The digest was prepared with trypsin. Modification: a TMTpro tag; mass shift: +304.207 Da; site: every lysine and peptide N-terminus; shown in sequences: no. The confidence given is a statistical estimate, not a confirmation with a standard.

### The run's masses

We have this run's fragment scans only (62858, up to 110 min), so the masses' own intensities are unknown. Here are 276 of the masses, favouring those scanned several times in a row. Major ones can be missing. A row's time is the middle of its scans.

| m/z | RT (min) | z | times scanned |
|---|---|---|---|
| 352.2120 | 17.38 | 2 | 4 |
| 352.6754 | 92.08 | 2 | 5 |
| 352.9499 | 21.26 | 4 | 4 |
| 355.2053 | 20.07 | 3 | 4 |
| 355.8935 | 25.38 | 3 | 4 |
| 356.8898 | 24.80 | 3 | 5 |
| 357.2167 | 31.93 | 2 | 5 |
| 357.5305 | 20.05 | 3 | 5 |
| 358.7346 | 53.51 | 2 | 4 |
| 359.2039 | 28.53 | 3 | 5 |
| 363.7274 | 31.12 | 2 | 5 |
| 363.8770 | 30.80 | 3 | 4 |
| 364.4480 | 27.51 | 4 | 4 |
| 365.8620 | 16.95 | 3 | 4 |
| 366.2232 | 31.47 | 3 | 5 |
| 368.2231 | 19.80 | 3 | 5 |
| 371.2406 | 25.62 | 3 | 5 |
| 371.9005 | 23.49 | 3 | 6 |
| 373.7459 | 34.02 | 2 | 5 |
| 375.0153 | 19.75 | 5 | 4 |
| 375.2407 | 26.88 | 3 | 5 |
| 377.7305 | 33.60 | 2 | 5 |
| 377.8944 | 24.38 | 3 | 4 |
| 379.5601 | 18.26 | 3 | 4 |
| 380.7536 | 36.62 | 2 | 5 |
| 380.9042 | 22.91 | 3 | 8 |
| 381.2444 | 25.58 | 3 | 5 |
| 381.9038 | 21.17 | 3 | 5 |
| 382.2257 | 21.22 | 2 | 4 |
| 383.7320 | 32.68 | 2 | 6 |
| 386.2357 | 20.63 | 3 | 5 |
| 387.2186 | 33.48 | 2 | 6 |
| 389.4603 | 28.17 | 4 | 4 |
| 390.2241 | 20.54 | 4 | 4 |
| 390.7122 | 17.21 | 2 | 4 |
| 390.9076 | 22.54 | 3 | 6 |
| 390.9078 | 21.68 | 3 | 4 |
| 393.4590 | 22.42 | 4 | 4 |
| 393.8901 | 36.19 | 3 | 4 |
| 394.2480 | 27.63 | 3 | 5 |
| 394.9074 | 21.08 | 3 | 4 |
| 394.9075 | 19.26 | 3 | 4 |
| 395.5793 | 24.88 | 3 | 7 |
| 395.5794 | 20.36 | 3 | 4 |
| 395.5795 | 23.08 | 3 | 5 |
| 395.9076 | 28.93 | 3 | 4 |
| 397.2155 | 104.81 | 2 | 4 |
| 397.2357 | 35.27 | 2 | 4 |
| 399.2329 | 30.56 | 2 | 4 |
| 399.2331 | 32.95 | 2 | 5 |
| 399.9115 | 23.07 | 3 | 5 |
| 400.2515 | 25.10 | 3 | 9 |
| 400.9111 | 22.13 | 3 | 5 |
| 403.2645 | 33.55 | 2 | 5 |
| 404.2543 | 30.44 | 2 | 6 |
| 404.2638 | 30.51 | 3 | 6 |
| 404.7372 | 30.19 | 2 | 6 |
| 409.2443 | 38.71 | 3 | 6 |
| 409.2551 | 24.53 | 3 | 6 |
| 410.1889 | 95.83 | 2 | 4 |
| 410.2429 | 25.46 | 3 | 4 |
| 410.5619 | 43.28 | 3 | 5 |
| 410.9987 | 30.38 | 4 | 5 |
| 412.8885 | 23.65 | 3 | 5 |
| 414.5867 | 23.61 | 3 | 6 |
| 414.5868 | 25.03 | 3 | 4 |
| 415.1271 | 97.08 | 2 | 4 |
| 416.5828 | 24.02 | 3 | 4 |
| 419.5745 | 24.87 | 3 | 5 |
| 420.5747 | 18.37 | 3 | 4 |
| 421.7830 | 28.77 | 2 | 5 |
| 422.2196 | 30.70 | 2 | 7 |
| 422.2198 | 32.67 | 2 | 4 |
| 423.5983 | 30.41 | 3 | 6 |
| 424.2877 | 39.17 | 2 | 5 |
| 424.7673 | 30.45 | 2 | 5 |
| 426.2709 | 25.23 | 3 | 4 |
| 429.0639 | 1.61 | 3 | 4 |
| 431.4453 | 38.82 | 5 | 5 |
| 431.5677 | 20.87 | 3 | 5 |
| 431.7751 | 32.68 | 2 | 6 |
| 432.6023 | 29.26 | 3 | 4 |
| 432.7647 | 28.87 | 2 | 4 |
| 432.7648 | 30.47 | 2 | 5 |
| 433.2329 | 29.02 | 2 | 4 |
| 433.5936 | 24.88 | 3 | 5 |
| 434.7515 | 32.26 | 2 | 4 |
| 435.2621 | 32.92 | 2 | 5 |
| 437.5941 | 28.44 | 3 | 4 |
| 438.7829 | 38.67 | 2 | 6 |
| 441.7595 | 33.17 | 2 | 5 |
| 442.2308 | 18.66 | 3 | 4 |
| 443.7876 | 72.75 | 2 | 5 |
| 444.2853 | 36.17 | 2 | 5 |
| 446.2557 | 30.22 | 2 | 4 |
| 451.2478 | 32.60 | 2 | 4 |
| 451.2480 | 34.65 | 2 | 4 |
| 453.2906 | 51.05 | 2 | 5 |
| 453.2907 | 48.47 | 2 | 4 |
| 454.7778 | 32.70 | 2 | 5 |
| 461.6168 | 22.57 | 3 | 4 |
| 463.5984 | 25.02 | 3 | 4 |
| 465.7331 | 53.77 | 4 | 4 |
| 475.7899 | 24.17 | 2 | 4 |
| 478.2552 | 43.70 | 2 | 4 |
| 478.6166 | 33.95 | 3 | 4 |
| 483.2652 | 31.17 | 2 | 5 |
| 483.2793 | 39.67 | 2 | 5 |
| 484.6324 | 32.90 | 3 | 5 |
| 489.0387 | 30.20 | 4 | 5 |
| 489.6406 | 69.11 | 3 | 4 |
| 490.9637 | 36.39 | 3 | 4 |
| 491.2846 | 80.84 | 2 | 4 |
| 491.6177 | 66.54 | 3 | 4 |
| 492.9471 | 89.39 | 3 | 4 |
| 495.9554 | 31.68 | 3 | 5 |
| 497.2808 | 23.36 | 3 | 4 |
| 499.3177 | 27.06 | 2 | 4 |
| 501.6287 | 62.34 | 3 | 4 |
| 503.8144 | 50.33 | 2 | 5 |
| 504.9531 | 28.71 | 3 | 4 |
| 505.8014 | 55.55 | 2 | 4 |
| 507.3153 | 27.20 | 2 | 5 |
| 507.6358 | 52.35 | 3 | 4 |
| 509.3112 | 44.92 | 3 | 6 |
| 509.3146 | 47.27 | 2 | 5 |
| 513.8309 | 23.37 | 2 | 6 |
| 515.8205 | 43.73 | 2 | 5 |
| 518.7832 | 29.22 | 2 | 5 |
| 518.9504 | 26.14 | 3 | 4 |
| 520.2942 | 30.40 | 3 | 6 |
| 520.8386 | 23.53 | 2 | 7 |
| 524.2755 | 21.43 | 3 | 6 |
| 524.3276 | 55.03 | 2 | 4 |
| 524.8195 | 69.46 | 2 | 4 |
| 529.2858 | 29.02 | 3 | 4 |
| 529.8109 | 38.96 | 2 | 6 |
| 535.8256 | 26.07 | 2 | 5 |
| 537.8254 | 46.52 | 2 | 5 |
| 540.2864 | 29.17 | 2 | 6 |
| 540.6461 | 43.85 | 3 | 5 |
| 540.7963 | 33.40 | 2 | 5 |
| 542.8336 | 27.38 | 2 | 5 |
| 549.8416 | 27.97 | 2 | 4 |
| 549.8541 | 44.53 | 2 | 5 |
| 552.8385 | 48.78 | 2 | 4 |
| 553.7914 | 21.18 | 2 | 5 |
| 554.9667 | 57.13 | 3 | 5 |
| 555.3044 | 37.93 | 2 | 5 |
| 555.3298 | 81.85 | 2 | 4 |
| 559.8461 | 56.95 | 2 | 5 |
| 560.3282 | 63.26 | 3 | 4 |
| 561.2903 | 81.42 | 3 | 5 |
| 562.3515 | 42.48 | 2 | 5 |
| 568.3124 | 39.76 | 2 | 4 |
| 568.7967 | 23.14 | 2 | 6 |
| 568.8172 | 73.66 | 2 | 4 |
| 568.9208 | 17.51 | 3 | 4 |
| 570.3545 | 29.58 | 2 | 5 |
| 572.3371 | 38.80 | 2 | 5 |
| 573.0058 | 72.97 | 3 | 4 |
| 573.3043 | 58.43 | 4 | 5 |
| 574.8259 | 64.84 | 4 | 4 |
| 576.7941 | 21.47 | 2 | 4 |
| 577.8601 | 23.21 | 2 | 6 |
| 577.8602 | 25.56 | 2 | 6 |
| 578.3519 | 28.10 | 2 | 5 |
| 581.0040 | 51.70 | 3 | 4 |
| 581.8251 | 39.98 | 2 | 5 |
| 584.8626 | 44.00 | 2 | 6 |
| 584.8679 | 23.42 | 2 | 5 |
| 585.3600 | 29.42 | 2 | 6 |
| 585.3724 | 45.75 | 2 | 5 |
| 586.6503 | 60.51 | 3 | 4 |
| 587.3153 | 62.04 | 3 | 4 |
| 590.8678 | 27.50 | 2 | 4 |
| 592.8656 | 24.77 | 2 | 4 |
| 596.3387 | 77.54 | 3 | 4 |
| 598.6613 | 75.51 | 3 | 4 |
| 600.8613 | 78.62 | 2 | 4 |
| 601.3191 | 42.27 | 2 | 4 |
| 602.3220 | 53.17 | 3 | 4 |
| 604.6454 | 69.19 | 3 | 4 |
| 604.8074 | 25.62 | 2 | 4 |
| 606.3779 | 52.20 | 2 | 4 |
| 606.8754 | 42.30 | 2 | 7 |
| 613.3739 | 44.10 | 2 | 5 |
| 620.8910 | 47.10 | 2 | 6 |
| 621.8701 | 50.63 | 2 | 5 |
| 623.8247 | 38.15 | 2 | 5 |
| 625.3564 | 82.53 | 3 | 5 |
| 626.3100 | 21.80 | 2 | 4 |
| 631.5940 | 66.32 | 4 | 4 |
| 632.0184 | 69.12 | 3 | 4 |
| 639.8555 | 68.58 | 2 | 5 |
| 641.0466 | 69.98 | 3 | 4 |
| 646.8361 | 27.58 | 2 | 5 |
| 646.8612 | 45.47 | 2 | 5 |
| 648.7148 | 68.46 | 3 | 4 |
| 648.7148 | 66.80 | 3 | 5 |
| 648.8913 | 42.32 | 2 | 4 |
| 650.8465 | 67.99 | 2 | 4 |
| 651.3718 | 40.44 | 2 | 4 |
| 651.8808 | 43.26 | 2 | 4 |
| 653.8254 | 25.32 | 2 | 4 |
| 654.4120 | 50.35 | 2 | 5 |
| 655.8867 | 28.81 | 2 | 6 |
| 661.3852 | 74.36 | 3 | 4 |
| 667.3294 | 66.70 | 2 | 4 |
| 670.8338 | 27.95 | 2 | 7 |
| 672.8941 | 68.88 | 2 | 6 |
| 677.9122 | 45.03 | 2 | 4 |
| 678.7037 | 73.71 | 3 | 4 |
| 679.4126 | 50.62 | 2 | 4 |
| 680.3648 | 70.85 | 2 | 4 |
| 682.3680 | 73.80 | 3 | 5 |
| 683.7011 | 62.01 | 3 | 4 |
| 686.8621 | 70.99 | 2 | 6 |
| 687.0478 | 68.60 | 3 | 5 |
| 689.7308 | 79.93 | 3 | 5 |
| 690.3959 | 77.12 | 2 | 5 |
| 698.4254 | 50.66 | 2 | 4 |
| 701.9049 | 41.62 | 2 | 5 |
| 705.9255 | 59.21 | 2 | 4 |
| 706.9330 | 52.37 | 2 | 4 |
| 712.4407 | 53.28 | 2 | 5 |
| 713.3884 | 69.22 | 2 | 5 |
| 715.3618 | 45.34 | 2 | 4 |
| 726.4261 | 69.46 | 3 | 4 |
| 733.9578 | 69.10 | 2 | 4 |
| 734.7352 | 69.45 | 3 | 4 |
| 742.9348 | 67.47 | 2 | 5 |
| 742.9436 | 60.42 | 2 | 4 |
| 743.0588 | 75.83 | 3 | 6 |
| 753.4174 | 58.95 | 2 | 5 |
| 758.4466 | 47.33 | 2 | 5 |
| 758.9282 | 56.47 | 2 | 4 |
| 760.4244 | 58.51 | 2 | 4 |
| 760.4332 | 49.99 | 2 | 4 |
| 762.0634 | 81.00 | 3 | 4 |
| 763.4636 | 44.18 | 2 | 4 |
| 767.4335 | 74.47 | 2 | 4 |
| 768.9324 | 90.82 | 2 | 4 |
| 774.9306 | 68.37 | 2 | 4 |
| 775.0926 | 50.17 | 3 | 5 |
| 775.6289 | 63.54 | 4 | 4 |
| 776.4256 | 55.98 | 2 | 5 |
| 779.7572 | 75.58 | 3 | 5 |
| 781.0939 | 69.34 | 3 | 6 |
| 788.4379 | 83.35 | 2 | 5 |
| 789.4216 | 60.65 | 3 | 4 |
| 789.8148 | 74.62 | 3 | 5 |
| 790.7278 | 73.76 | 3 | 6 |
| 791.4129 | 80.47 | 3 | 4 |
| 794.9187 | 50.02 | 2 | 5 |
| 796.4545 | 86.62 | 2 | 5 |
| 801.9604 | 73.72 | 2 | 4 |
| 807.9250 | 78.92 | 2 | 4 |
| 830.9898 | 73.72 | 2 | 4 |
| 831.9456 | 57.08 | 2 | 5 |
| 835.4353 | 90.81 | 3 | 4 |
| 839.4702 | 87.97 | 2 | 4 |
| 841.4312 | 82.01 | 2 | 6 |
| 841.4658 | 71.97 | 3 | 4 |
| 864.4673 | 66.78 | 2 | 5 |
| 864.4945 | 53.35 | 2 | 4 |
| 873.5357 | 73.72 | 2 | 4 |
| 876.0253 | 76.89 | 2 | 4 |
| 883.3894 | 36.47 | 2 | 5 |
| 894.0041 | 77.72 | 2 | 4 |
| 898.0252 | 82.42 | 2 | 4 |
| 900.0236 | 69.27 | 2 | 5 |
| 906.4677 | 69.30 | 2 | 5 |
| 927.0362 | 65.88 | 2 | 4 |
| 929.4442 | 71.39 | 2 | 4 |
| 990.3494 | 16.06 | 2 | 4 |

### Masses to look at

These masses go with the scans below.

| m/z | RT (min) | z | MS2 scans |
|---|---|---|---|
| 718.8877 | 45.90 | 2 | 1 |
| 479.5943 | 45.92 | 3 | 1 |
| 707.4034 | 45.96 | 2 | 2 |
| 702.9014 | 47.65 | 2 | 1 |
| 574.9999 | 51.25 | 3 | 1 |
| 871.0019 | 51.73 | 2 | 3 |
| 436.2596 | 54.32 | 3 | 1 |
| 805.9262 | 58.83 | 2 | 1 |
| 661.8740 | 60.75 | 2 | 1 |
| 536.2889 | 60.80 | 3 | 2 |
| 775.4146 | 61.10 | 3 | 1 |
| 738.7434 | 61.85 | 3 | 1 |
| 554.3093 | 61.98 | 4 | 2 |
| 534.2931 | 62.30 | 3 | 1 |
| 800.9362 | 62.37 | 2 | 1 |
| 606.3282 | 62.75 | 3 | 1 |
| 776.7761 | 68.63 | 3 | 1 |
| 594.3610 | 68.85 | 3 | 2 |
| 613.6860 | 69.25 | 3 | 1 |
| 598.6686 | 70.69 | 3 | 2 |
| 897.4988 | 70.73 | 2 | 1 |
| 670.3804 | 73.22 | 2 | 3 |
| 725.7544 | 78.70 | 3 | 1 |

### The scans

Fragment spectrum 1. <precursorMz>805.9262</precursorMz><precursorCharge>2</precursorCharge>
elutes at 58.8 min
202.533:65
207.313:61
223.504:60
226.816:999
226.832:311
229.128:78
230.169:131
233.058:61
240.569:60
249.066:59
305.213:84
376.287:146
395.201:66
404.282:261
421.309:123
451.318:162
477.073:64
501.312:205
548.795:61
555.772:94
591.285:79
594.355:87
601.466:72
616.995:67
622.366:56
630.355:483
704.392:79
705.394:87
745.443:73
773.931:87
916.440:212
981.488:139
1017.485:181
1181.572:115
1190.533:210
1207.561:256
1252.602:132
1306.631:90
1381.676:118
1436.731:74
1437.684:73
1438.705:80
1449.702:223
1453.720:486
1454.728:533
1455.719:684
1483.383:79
Putative peptide: VW[+3.9949]TGGGDEAALAR
ID confidence: 90%
Fragment matches: 630.355 is y6, 404.282 is b1, 1207.561 is y12, 916.440 is y10, 1190.533 is y12-NH3, 501.312 is y5, 1017.485 is y11, 376.287 is a1, 981.488 is b7, 1252.602 is b10, 1181.572 is b9, 594.355 is b2, 305.213 is cleaved tag, 229.128 is y2-NH3, 1436.731 is b12

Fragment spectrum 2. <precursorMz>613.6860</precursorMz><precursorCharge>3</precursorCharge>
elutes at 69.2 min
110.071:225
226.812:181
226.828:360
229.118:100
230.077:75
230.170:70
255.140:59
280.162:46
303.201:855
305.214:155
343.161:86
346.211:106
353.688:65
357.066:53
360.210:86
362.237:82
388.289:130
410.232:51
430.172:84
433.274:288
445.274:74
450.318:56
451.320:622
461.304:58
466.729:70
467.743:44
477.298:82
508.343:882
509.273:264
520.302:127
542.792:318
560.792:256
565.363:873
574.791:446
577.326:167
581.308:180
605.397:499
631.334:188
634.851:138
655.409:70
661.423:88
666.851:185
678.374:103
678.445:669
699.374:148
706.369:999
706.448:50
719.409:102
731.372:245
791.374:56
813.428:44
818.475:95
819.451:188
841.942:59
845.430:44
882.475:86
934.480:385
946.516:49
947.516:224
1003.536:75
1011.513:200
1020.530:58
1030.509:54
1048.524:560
Putative peptide: QSGELDNILNK
ID confidence: 99%
Fragment matches: 706.369 is b4, 565.363 is y2, 678.445 is y3, 451.320 is y1, 1048.524 is b7, 934.480 is b6, 433.274 is b1, 819.451 is b5, 577.326 is b3, 305.214 is cleaved tag, 520.302 is b2, 678.374 is a4, 661.423 is y3-NH3, 343.161 is int. LDN, 1020.530 is a7, 1030.509 is b7-H2O

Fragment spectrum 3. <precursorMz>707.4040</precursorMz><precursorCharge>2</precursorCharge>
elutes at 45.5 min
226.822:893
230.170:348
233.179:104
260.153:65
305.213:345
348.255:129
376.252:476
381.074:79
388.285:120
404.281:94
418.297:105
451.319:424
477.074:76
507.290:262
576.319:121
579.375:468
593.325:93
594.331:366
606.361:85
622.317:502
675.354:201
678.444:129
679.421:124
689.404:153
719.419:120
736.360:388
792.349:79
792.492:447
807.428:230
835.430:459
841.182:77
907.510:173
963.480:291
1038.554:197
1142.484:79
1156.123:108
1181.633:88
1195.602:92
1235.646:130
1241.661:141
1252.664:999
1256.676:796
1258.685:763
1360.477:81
Putative peptide: AMDNVQK
ID confidence: 99%
Fragment matches: 622.317 is b3, 376.252 is b1, 579.375 is y2, 835.430 is b5, 792.492 is y4, 451.319 is y1, 736.360 is b4, 305.213 is cleaved tag, 963.480 is b6, 507.290 is b2, 807.428 is a5, 1038.554 is y6, 907.510 is y5, 678.444 is y3, 348.255 is a1

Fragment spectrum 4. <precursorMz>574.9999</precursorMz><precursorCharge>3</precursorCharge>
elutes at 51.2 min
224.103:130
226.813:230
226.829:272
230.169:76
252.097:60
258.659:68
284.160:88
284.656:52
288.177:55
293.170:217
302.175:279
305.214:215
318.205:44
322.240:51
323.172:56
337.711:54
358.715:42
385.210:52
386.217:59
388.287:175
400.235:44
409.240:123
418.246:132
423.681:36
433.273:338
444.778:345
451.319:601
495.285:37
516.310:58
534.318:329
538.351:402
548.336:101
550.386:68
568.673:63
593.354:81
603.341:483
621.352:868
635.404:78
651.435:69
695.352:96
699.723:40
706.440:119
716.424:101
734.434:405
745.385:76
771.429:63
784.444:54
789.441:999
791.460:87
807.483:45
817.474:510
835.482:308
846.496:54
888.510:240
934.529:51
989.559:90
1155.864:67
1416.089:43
Putative peptide: QTSLTVN[-17.0265]GPSK
ID confidence: 75%
Fragment matches: 789.441 is y5, 621.352 is b3, 451.319 is y1, 817.474 is b5-H2O, 603.341 is b3-H2O, 734.434 is b4, 538.351 is y2, 433.273 is b1, 534.318 is b2, 835.482 is b5, 888.510 is y6, 305.214 is cleaved tag, 706.440 is a4, 716.424 is b4-H2O, 989.559 is y7, 593.354 is a3, 635.404 is y3, 771.429 is y5-H2O, 252.097 is int. N[-17.0265]GP, 386.217 is y5-H2O 2+, 516.310 is b2-H2O, 337.711 is y4-H2O 2+, 807.483 is a5, 318.205 is y3 2+, 495.285 is y7 2+

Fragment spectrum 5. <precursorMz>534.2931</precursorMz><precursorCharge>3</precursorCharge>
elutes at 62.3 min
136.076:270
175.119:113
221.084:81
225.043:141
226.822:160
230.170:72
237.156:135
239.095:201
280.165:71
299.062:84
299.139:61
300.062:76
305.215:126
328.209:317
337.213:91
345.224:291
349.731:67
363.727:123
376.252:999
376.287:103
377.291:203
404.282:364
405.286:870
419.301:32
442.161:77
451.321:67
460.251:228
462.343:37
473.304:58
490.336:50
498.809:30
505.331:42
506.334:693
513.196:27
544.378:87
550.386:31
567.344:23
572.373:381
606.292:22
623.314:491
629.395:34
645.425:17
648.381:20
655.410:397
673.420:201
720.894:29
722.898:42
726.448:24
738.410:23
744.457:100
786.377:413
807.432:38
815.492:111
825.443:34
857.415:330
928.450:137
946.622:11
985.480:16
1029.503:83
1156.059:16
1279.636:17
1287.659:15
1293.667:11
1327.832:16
Putative peptide: APVTAAYYDVAR
ID confidence: 99%
Fragment matches: 376.252 is b1, 623.314 is y5, 786.377 is y6, 655.410 is b4-H2O, 572.373 is b3, 857.415 is y7, 345.224 is y3, 136.076 is immonium Y, 460.251 is y4, 673.420 is b4, 928.450 is y8, 305.215 is cleaved tag, 175.119 is y1, 815.492 is b6, 744.457 is b5, 544.378 is a3, 1029.503 is y9, 442.161 is int. YYD, 473.304 is b2, 513.196 is int. AYYD, 726.448 is b5-H2O, 606.292 is y5-NH3, 645.425 is a4

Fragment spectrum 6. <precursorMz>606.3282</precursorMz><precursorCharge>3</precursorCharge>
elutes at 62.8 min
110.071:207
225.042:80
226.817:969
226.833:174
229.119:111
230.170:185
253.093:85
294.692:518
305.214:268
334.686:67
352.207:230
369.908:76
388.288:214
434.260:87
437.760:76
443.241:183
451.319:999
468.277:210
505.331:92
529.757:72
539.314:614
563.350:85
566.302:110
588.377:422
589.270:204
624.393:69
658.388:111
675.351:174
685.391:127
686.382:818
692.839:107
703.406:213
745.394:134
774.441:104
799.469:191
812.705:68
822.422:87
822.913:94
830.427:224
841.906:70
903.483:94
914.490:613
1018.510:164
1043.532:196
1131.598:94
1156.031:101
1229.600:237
Putative peptide: YAFIDEADHK
ID confidence: 99%
Fragment matches: 451.319 is y1, 686.382 is b3, 539.314 is b2, 914.490 is b5, 294.692 is y2 2+, 588.377 is y2, 305.214 is cleaved tag, 1229.600 is b8, 352.207 is y3 2+, 703.406 is y3, 468.277 is b1, 110.071 is immonium H, 1043.532 is b6, 799.469 is b4, 443.241 is y5-H2O 2+, 675.351 is y9 2+, 1018.510 is y6, 685.391 is y3-H2O, 229.119 is int. ID, 658.388 is a3, 566.302 is y7 2+, 774.441 is y4, 1131.598 is y7, 903.483 is y5, 253.093 is int. DH

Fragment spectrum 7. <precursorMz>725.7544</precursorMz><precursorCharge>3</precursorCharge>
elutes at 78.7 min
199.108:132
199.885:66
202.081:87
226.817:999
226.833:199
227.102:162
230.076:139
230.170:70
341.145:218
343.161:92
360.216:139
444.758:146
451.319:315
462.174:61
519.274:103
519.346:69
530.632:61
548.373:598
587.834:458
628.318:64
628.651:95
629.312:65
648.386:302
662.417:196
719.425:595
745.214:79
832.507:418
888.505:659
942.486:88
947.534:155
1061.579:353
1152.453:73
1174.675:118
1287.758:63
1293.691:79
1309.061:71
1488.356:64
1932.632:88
Putative peptide: LTEALN[+0.9840]NLIPENPK
ID confidence: 95%
Fragment matches: 888.505 is y5, 548.373 is y2, 719.425 is b4, 832.507 is b5, 1061.579 is b7, 451.319 is y1, 648.386 is b3, 341.145 is int. PEN, 662.417 is y3, 227.102 is int. PE, 947.534 is b6, 444.758 is y5 2+, 230.076 is int. N[+0.9840]N, 199.108 is int. PE-CO, 1174.675 is b8, 343.161 is int. LN[+0.9840]N, 202.081 is int. N[+0.9840]N-CO, 519.346 is b2, 1287.758 is b9

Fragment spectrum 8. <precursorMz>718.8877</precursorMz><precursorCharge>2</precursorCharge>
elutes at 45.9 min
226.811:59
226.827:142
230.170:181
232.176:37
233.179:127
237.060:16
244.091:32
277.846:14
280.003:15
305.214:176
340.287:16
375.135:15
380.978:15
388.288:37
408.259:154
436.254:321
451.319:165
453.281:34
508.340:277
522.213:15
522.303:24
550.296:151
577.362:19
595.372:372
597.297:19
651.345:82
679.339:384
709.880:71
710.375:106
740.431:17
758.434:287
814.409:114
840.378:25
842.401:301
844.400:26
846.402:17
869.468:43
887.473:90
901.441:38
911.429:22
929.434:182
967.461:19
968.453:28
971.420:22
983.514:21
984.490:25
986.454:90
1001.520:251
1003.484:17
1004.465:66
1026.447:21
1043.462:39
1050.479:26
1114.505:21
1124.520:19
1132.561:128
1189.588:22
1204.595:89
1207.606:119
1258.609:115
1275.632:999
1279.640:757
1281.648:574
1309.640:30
Putative peptide: MNEYSGK
ID confidence: 99%
Fragment matches: 679.339 is b3, 595.372 is y3, 436.254 is b1, 842.401 is b4, 758.434 is y4, 508.340 is y2, 1001.520 is y6, 929.434 is b5, 305.214 is cleaved tag, 451.319 is y1, 408.259 is a1, 550.296 is b2, 814.409 is a4, 710.375 is precursor-NH3 2+, 986.454 is b6, 887.473 is y5, 651.345 is a3, 709.880 is precursor-H2O 2+, 869.468 is y5-H2O, 901.441 is a5, 244.091 is int. NE, 968.453 is b6-H2O, 984.490 is y6-NH3, 522.303 is a2, 911.429 is b5-H2O, 983.514 is y6-H2O, 577.362 is y3-H2O, 740.431 is y4-H2O

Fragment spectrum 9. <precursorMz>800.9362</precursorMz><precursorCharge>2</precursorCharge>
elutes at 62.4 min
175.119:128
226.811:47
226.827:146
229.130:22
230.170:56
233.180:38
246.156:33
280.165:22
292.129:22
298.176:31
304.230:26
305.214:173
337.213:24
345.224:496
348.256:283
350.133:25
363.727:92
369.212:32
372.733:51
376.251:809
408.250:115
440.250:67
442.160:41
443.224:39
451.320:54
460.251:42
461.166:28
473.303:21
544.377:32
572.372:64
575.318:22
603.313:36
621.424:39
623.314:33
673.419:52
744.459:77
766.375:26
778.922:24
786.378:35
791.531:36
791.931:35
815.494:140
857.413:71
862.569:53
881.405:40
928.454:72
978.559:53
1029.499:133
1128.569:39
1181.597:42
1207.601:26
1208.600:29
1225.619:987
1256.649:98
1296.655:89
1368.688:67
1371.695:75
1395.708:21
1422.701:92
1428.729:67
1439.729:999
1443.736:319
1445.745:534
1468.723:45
Same neutral mass as scan 5, at another charge and at about the same time. The peaks in common include that scan's y1, y3, y4, y5, y6, y7, y8 and y9.
Putative peptide: APVTAAYYDVAR
ID confidence: 99%
Fragment matches: 1225.619 is y11, 376.251 is b1, 345.224 is y3, 348.256 is a1, 305.214 is cleaved tag, 815.494 is b6, 1029.499 is y9, 175.119 is y1, 1256.649 is b9, 744.459 is b5, 928.454 is y8, 857.413 is y7, 440.250 is int. PVTAA, 572.372 is b3, 978.559 is b7, 673.419 is b4, 460.251 is y4, 442.160 is int. YYD, 443.224 is y4-NH3, 1128.569 is y10, 603.313 is int. PVTAAY, 786.378 is y6, 791.931 is precursor-H2O 2+, 246.156 is y2, 623.314 is y5, 369.212 is int. PVTA, 544.377 is a3, 298.176 is int. PVT, 1208.600 is y11-NH3, 1207.601 is y11-H2O, 229.130 is y2-NH3, 280.165 is int. PVT-H2O, 473.303 is b2

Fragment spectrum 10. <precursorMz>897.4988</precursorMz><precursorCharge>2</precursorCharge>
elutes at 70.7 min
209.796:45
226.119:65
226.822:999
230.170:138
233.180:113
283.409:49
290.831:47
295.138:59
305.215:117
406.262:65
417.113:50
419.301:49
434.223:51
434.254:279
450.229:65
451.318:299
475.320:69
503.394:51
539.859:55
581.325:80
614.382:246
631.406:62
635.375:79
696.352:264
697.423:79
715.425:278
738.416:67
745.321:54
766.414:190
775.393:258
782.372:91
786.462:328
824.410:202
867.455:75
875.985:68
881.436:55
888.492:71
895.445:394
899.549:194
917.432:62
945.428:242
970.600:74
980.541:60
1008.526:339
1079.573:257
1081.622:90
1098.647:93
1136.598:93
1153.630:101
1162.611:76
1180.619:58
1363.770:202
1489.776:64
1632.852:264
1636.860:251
Putative peptide: EFDQALATYK
ID confidence: 99%
Fragment matches: 895.445 is b5, 1008.526 is b6, 786.462 is y4, 451.318 is y1, 434.254 is b1, 715.425 is y3, 696.352 is b3, 1079.573 is b7, 614.382 is y2, 824.410 is b4, 899.549 is y5, 305.215 is cleaved tag, 1098.647 is y7, 1081.622 is y7-NH3, 581.325 is b2, 697.423 is y3-H2O, 1162.611 is b8-H2O, 867.455 is a5, 970.600 is y6, 888.492 is precursor-H2O 2+, 406.262 is a1, 980.541 is a6, 1180.619 is b8

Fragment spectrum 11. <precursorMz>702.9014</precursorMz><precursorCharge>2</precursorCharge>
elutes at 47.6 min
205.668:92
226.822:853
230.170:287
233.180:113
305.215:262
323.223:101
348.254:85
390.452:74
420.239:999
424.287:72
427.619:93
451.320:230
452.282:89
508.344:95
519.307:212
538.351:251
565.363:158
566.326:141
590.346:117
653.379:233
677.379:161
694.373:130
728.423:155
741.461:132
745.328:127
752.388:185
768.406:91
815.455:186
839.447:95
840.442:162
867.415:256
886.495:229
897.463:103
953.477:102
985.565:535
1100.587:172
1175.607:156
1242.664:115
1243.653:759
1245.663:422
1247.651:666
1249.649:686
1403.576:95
Putative peptide: N[+0.9840]VASYGGK
ID confidence: 99%
Fragment matches: 420.239 is b1, 985.565 is y7, 305.215 is cleaved tag, 451.320 is y1, 886.495 is y6, 519.307 is b2, 815.455 is y5, 840.442 is b5, 677.379 is b4, 565.363 is y3, 728.423 is y4, 590.346 is b3, 897.463 is b6, 508.344 is y2

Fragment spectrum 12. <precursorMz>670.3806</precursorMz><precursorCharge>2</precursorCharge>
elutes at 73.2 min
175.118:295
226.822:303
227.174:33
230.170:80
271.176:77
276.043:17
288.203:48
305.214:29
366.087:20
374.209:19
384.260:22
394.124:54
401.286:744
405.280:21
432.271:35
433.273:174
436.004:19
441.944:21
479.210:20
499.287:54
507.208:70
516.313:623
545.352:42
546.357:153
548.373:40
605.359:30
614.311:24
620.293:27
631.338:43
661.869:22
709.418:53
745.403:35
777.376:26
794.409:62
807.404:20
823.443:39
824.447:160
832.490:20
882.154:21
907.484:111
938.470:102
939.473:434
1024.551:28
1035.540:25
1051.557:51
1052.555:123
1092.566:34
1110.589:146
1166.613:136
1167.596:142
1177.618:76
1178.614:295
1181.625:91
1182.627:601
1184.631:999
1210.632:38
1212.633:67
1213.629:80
Putative peptide: QLYDDLLR
ID confidence: 99%
Fragment matches: 401.286 is y3, 516.313 is y4, 939.473 is b5, 175.118 is y1, 433.273 is b1, 824.447 is b4, 546.357 is b2, 1052.555 is b6, 907.484 is y7, 271.176 is y2-NH3, 507.208 is int. LYDD, 794.409 is y6, 499.287 is y4-NH3, 394.124 is int. YDD, 709.418 is b3, 288.203 is y2, 631.338 is y5, 227.174 is int. LL, 305.214 is cleaved tag, 777.376 is y6-NH3, 1035.540 is b6-NH3, 614.311 is y5-NH3, 384.260 is y3-NH3, 661.869 is precursor-NH3 2+, 405.280 is a1

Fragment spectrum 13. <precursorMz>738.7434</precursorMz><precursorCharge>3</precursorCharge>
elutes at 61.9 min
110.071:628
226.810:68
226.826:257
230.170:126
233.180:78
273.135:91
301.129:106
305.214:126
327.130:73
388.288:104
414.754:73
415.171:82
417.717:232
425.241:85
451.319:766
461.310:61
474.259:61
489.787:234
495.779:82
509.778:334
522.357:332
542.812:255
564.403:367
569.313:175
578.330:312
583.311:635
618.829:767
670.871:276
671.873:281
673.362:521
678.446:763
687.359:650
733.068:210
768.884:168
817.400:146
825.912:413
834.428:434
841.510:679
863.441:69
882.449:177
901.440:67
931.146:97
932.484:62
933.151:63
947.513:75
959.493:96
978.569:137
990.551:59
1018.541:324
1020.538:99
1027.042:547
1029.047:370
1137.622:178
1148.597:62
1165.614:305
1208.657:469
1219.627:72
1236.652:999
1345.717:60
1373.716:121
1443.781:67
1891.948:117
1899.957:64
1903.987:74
Putative peptide: REEDLAFAHYNLK
ID confidence: 99%
Fragment matches: 1236.652 is b8, 618.829 is b8 2+, 451.319 is y1, 678.446 is y3, 841.510 is y4, 687.359 is b9 2+, 583.311 is b7 2+, 110.071 is immonium H, 1208.657 is a8, 834.428 is b4, 825.912 is b11 2+, 564.403 is y2, 509.778 is b6 2+, 1018.541 is b6, 1165.614 is b7, 489.787 is y5 2+, 417.717 is b4 2+, 733.068 is precursor-NH3 3+, 1137.622 is a7, 882.449 is b12 2+, 768.884 is b10 2+, 817.400 is b4-NH3, 978.569 is y5, 305.214 is cleaved tag, 1373.716 is b9, 301.129 is int. HY, 273.135 is int. HY-CO, 415.171 is int. HYN, 947.513 is b5, 1219.627 is b8-NH3, 1148.597 is b7-NH3, 461.310 is b1, 474.259 is b5 2+, 1345.717 is a9, 990.551 is a6

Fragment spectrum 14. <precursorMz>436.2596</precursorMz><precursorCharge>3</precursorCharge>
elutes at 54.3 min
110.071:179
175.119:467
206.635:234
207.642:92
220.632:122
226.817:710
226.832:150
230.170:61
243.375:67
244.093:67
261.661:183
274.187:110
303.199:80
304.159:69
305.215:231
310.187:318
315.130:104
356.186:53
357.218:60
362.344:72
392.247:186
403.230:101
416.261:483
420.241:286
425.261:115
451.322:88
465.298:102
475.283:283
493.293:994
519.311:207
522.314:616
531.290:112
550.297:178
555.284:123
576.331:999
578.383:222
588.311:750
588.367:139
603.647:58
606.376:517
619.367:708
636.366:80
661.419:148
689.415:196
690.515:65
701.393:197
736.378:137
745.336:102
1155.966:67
Putative peptide: STIIGDAAVR
ID confidence: 99%
Fragment matches: 493.293 is b2, 588.311 is y6, 606.376 is b3, 416.261 is y4, 175.119 is y1, 475.283 is b2-H2O, 305.215 is cleaved tag, 578.383 is a3, 701.393 is y7, 392.247 is b1, 588.367 is b3-H2O, 531.290 is y5, 274.187 is y2, 315.130 is int. GDAA, 465.298 is a2, 244.093 is int. GDA
Probable co-eluting peptide: DVGIPPHLR, charge 3, m/z 436.60; its peaks: 425.261 is y3, 519.311 is b2, 522.314 is y4, 576.331 is b3, 619.367 is y5, 689.415 is b4

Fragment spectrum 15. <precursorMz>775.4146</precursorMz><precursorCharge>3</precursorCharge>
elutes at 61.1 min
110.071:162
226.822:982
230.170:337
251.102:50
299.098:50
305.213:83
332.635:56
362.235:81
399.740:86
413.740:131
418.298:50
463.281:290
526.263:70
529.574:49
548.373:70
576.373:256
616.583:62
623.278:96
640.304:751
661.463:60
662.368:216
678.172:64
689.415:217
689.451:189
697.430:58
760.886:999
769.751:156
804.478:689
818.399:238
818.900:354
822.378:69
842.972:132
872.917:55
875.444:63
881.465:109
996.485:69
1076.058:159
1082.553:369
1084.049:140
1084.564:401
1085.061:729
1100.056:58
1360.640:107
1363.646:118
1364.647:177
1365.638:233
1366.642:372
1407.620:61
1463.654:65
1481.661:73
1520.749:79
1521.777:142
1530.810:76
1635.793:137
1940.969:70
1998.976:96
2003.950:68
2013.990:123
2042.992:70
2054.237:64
Putative peptide: GTLIDGKEFDNSYTR
ID confidence: 99%
Fragment matches: 760.886 is y10 2+, 640.304 is y5, 804.478 is b5, 818.900 is y11 2+ isotope, 463.281 is b2, 576.373 is b3, 818.399 is y11 2+, 689.451 is b4, 1635.793 is y11, 842.972 is b10 2+, 623.278 is y5-NH3, 305.213 is cleaved tag, 362.235 is b1, 548.373 is a3, 526.263 is y4

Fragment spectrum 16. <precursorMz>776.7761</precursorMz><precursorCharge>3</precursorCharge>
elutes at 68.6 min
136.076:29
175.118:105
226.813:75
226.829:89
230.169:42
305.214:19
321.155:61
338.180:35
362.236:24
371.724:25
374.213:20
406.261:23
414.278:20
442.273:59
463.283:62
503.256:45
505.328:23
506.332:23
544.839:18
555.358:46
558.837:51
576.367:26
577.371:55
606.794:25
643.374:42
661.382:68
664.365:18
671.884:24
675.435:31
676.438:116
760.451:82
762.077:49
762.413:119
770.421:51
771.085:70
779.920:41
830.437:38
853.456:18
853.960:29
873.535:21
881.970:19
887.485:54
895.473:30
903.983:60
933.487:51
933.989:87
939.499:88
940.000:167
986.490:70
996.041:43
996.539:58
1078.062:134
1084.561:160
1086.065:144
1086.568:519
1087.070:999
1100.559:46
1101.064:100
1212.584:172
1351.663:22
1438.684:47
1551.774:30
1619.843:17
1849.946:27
Putative peptide: HLPDKAIDVIDEAGAR
ID confidence: 90%
Fragment matches: 175.118 is y1, 442.273 is b1, 887.485 is y14 2+, 555.358 is b2, 503.256 is y5, 830.437 is y8, 374.213 is y4, 414.278 is a1, 305.214 is cleaved tag
Probable co-eluting peptide: GTPTVISRPESEFTAIYR, charge 3, m/z 776.75; its peaks: 338.180 is y2, 463.283 is b2, 661.382 is b4, 760.451 is b5, 770.421 is y6, 873.535 is b6, 986.490 is y8, 1212.584 is y10

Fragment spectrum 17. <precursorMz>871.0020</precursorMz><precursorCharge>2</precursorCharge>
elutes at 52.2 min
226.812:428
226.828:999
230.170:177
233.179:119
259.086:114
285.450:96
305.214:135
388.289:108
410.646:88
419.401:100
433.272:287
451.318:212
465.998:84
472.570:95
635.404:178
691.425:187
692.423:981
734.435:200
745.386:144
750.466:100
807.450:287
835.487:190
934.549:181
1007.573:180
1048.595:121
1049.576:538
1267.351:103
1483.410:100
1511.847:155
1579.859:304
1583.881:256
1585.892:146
Putative peptide: QTSLTVN[+0.9840]GPSK
ID confidence: 99%
Fragment matches: 692.423 is y4, 1049.576 is b7, 433.272 is b1, 807.450 is y5, 451.318 is y1, 734.435 is b4, 835.487 is b5, 934.549 is b6, 1007.573 is y7, 635.404 is y3, 305.214 is cleaved tag

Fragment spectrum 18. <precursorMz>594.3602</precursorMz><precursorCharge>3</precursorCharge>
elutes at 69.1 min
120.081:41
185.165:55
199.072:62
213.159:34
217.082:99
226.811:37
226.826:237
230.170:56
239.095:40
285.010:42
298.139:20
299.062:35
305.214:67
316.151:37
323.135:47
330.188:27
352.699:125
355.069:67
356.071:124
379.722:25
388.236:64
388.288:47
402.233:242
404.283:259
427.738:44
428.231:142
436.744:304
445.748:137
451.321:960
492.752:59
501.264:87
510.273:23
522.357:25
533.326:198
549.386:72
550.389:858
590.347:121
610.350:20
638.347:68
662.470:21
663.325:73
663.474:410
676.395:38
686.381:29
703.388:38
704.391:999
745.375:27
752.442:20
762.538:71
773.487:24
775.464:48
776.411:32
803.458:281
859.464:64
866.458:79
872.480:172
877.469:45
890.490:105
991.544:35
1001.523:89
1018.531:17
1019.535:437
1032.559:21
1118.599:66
Putative peptide: VEGNVSEVLVK
ID confidence: 99%
Fragment matches: 704.391 is b4, 451.321 is y1, 550.389 is y2, 1019.535 is b7, 663.474 is y3, 803.458 is b5, 404.283 is b1, 533.326 is b2, 872.480 is b6-H2O, 590.347 is b3, 890.490 is b6, 217.082 is int. SE, 1001.523 is b7-H2O, 762.538 is y4, 305.214 is cleaved tag, 1118.599 is b8, 199.072 is int. SE-H2O, 185.165 is int. VL-CO, 775.464 is a5, 676.395 is a4, 316.151 is int. VSE, 991.544 is a7, 213.159 is int. VL, 686.381 is b4-H2O, 298.139 is int. VSE-H2O

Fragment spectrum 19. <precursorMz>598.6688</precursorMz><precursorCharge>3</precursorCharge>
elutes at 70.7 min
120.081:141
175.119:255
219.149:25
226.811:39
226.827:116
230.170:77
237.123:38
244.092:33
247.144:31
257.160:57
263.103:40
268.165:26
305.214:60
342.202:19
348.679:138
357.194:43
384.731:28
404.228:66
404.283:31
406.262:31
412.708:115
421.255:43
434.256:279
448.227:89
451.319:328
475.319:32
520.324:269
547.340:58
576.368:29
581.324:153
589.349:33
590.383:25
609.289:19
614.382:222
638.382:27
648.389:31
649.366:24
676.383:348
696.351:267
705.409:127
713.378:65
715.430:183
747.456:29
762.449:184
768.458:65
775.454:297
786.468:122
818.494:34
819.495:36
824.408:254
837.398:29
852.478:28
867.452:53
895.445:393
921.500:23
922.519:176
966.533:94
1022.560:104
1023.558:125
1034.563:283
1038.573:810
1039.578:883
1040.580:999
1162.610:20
Same neutral mass as scan 10, at another charge and at about the same time. Recurring here: scan 10's b2, b3, b4, b5, y1, y2, y3 and y4.
Putative peptide: EFDQALATYK
ID confidence: 99%
Fragment matches: 895.445 is b5, 451.319 is y1, 434.256 is b1, 696.351 is b3, 824.408 is b4, 614.382 is y2, 715.430 is y3, 581.324 is b2, 120.081 is immonium F, 786.468 is y4, 768.458 is y4-H2O, 305.214 is cleaved tag, 867.452 is a5, 406.262 is a1, 384.731 is y4-H2O 2+, 1162.610 is b8-H2O
Probable co-eluting peptide: ELEVFVR, charge 2, m/z 598.35; its peaks: 175.119 is y1, 421.255 is y3, 520.324 is y4, 547.340 is b2, 649.366 is y5, 676.383 is b3, 762.449 is y6, 775.454 is b4, 922.519 is b5

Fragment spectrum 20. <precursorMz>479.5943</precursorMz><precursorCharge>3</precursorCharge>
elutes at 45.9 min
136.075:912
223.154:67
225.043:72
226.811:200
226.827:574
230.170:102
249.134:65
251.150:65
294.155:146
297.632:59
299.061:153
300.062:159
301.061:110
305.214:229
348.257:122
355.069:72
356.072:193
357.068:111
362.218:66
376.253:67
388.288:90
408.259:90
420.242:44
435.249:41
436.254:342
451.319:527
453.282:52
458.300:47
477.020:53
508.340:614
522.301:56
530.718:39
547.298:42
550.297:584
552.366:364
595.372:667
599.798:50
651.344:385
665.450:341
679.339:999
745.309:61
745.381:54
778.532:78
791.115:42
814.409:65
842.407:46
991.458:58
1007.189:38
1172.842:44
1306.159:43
The same neutral mass as scan 8, in a different charge state and at about the same time. Recurring here: that scan's b1, b2, b3, b4, y1, y2 and y3.
Putative peptide: MNEYSGK
ID confidence: 98%
Fragment matches: 679.339 is b3, 136.075 is immonium Y, 595.372 is y3, 508.340 is y2, 550.297 is b2, 451.319 is y1, 651.344 is a3, 436.254 is b1, 305.214 is cleaved tag, 408.259 is a1, 814.409 is a4, 522.301 is a2, 842.407 is b4

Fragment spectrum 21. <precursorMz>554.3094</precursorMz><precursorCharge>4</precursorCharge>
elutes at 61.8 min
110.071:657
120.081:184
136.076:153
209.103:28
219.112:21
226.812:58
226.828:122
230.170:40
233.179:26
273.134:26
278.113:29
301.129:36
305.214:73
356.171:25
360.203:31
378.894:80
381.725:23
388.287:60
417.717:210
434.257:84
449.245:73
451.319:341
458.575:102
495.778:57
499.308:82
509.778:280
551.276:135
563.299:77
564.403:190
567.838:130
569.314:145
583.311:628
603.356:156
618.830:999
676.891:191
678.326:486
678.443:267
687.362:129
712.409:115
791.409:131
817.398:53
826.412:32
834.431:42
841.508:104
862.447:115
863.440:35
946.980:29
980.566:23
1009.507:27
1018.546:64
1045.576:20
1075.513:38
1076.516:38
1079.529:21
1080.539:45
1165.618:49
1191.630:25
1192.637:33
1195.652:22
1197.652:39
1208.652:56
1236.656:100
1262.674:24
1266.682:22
The same neutral mass as scan 13, in a different charge state and at about the same time. Recurring here: scan 13's b7 2+, b8, b8 2+, b9 2+, y1, y2, y3 and y4.
Putative peptide: REEDLAFAHYNLK
ID confidence: 99%
Fragment matches: 618.830 is b8 2+, 110.071 is immonium H, 583.311 is b7 2+, 451.319 is y1, 509.778 is b6 2+, 678.443 is y3, 417.717 is b4 2+, 564.403 is y2, 120.081 is immonium F, 136.076 is immonium Y, 687.362 is b9 2+, 841.508 is y4, 458.575 is b9 3+, 1236.656 is b8, 305.214 is cleaved tag, 1018.546 is b6, 1208.652 is a8, 817.398 is b4-NH3, 1165.618 is b7, 834.431 is b4, 301.129 is int. HY, 360.203 is b3 2+, 278.113 is int. YN, 209.103 is int. AH, 273.134 is int. HY-CO, 356.171 is int. FAH, 219.112 is int. AF

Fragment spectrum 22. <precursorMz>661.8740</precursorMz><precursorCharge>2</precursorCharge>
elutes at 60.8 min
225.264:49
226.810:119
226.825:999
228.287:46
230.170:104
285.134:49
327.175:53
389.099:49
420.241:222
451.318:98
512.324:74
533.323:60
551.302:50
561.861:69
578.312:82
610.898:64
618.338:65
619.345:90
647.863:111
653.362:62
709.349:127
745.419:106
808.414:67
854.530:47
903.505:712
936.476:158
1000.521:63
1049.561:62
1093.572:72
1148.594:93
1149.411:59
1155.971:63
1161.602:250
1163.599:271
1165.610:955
Putative peptide: N[+0.9840]SAMVQLVR
ID confidence: 99%
Fragment matches: 903.505 is y8, 420.241 is b1, 936.476 is b6, 709.349 is b4, 578.312 is b3, 808.414 is b5, 1049.561 is b7, 653.362 is precursor-NH3 2+

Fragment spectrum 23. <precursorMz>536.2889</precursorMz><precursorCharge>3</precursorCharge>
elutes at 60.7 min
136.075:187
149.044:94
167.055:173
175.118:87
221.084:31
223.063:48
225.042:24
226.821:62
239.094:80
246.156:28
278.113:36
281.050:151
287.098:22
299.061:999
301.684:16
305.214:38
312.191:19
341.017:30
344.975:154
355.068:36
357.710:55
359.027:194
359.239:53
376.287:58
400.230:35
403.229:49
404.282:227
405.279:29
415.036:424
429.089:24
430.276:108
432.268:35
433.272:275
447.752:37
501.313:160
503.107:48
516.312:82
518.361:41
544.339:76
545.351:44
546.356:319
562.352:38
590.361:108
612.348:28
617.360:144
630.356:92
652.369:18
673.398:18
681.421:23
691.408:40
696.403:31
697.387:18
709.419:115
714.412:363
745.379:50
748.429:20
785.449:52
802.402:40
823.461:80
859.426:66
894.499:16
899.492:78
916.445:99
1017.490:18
Relative to scan 1, the neutral mass is about 3.99 Da lighter. Recurring here: scan 1's b1, y5, y6, y10 and y11. Moved by the same mass: that scan's b2 to 590.361.
Putative peptide: VWTGGGDEAALAR
ID confidence: 99%
Fragment matches: 404.282 is b1, 501.313 is y5, 430.276 is y4, 590.361 is b2, 916.445 is y10, 630.356 is y6, 175.118 is y1, 859.426 is y9, 376.287 is a1, 359.239 is y3, 745.379 is y7, 802.402 is y8, 691.408 is b3, 305.214 is cleaved tag, 612.348 is y6-H2O, 246.156 is y2, 287.098 is int. GGGD, 748.429 is b4, 1017.490 is y11, 673.398 is b3-H2O
Probable co-eluting peptide: QLYNAPTIVER, charge 3, m/z 536.64; its peaks: 403.229 is y3, 516.312 is y4, 546.356 is b2, 617.360 is y5, 709.419 is b3, 714.412 is y6, 785.449 is y7, 823.461 is b4, 894.499 is b5, 899.492 is y8

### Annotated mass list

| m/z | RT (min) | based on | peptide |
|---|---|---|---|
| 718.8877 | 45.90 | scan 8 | MNEYSGK |
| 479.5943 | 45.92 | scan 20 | MNEYSGK |
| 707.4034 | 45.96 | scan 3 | AMDNVQK |
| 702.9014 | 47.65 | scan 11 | N[+0.9840]VASYGGK |
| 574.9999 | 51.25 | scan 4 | QTSLTVN[-17.0265]GPSK (uncertain) |
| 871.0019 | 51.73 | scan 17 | QTSLTVN[+0.9840]GPSK |
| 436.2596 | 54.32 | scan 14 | STIIGDAAVR |
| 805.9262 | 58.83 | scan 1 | VW[+3.9949]TGGGDEAALAR |
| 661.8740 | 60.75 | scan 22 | N[+0.9840]SAMVQLVR |
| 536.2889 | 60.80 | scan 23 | VWTGGGDEAALAR |
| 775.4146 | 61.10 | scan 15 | GTLIDGKEFDNSYTR |
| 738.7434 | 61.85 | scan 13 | REEDLAFAHYNLK |
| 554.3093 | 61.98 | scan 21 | REEDLAFAHYNLK |
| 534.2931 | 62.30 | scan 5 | APVTAAYYDVAR |
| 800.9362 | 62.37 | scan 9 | APVTAAYYDVAR |
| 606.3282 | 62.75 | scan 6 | YAFIDEADHK |
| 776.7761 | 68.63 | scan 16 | HLPDKAIDVIDEAGAR |
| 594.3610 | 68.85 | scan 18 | VEGNVSEVLVK |
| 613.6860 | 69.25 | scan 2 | QSGELDNILNK |
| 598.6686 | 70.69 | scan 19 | EFDQALATYK |
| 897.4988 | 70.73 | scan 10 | EFDQALATYK |
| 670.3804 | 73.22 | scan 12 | QLYDDLLR |
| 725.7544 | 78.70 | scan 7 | LTEALN[+0.9840]NLIPENPK |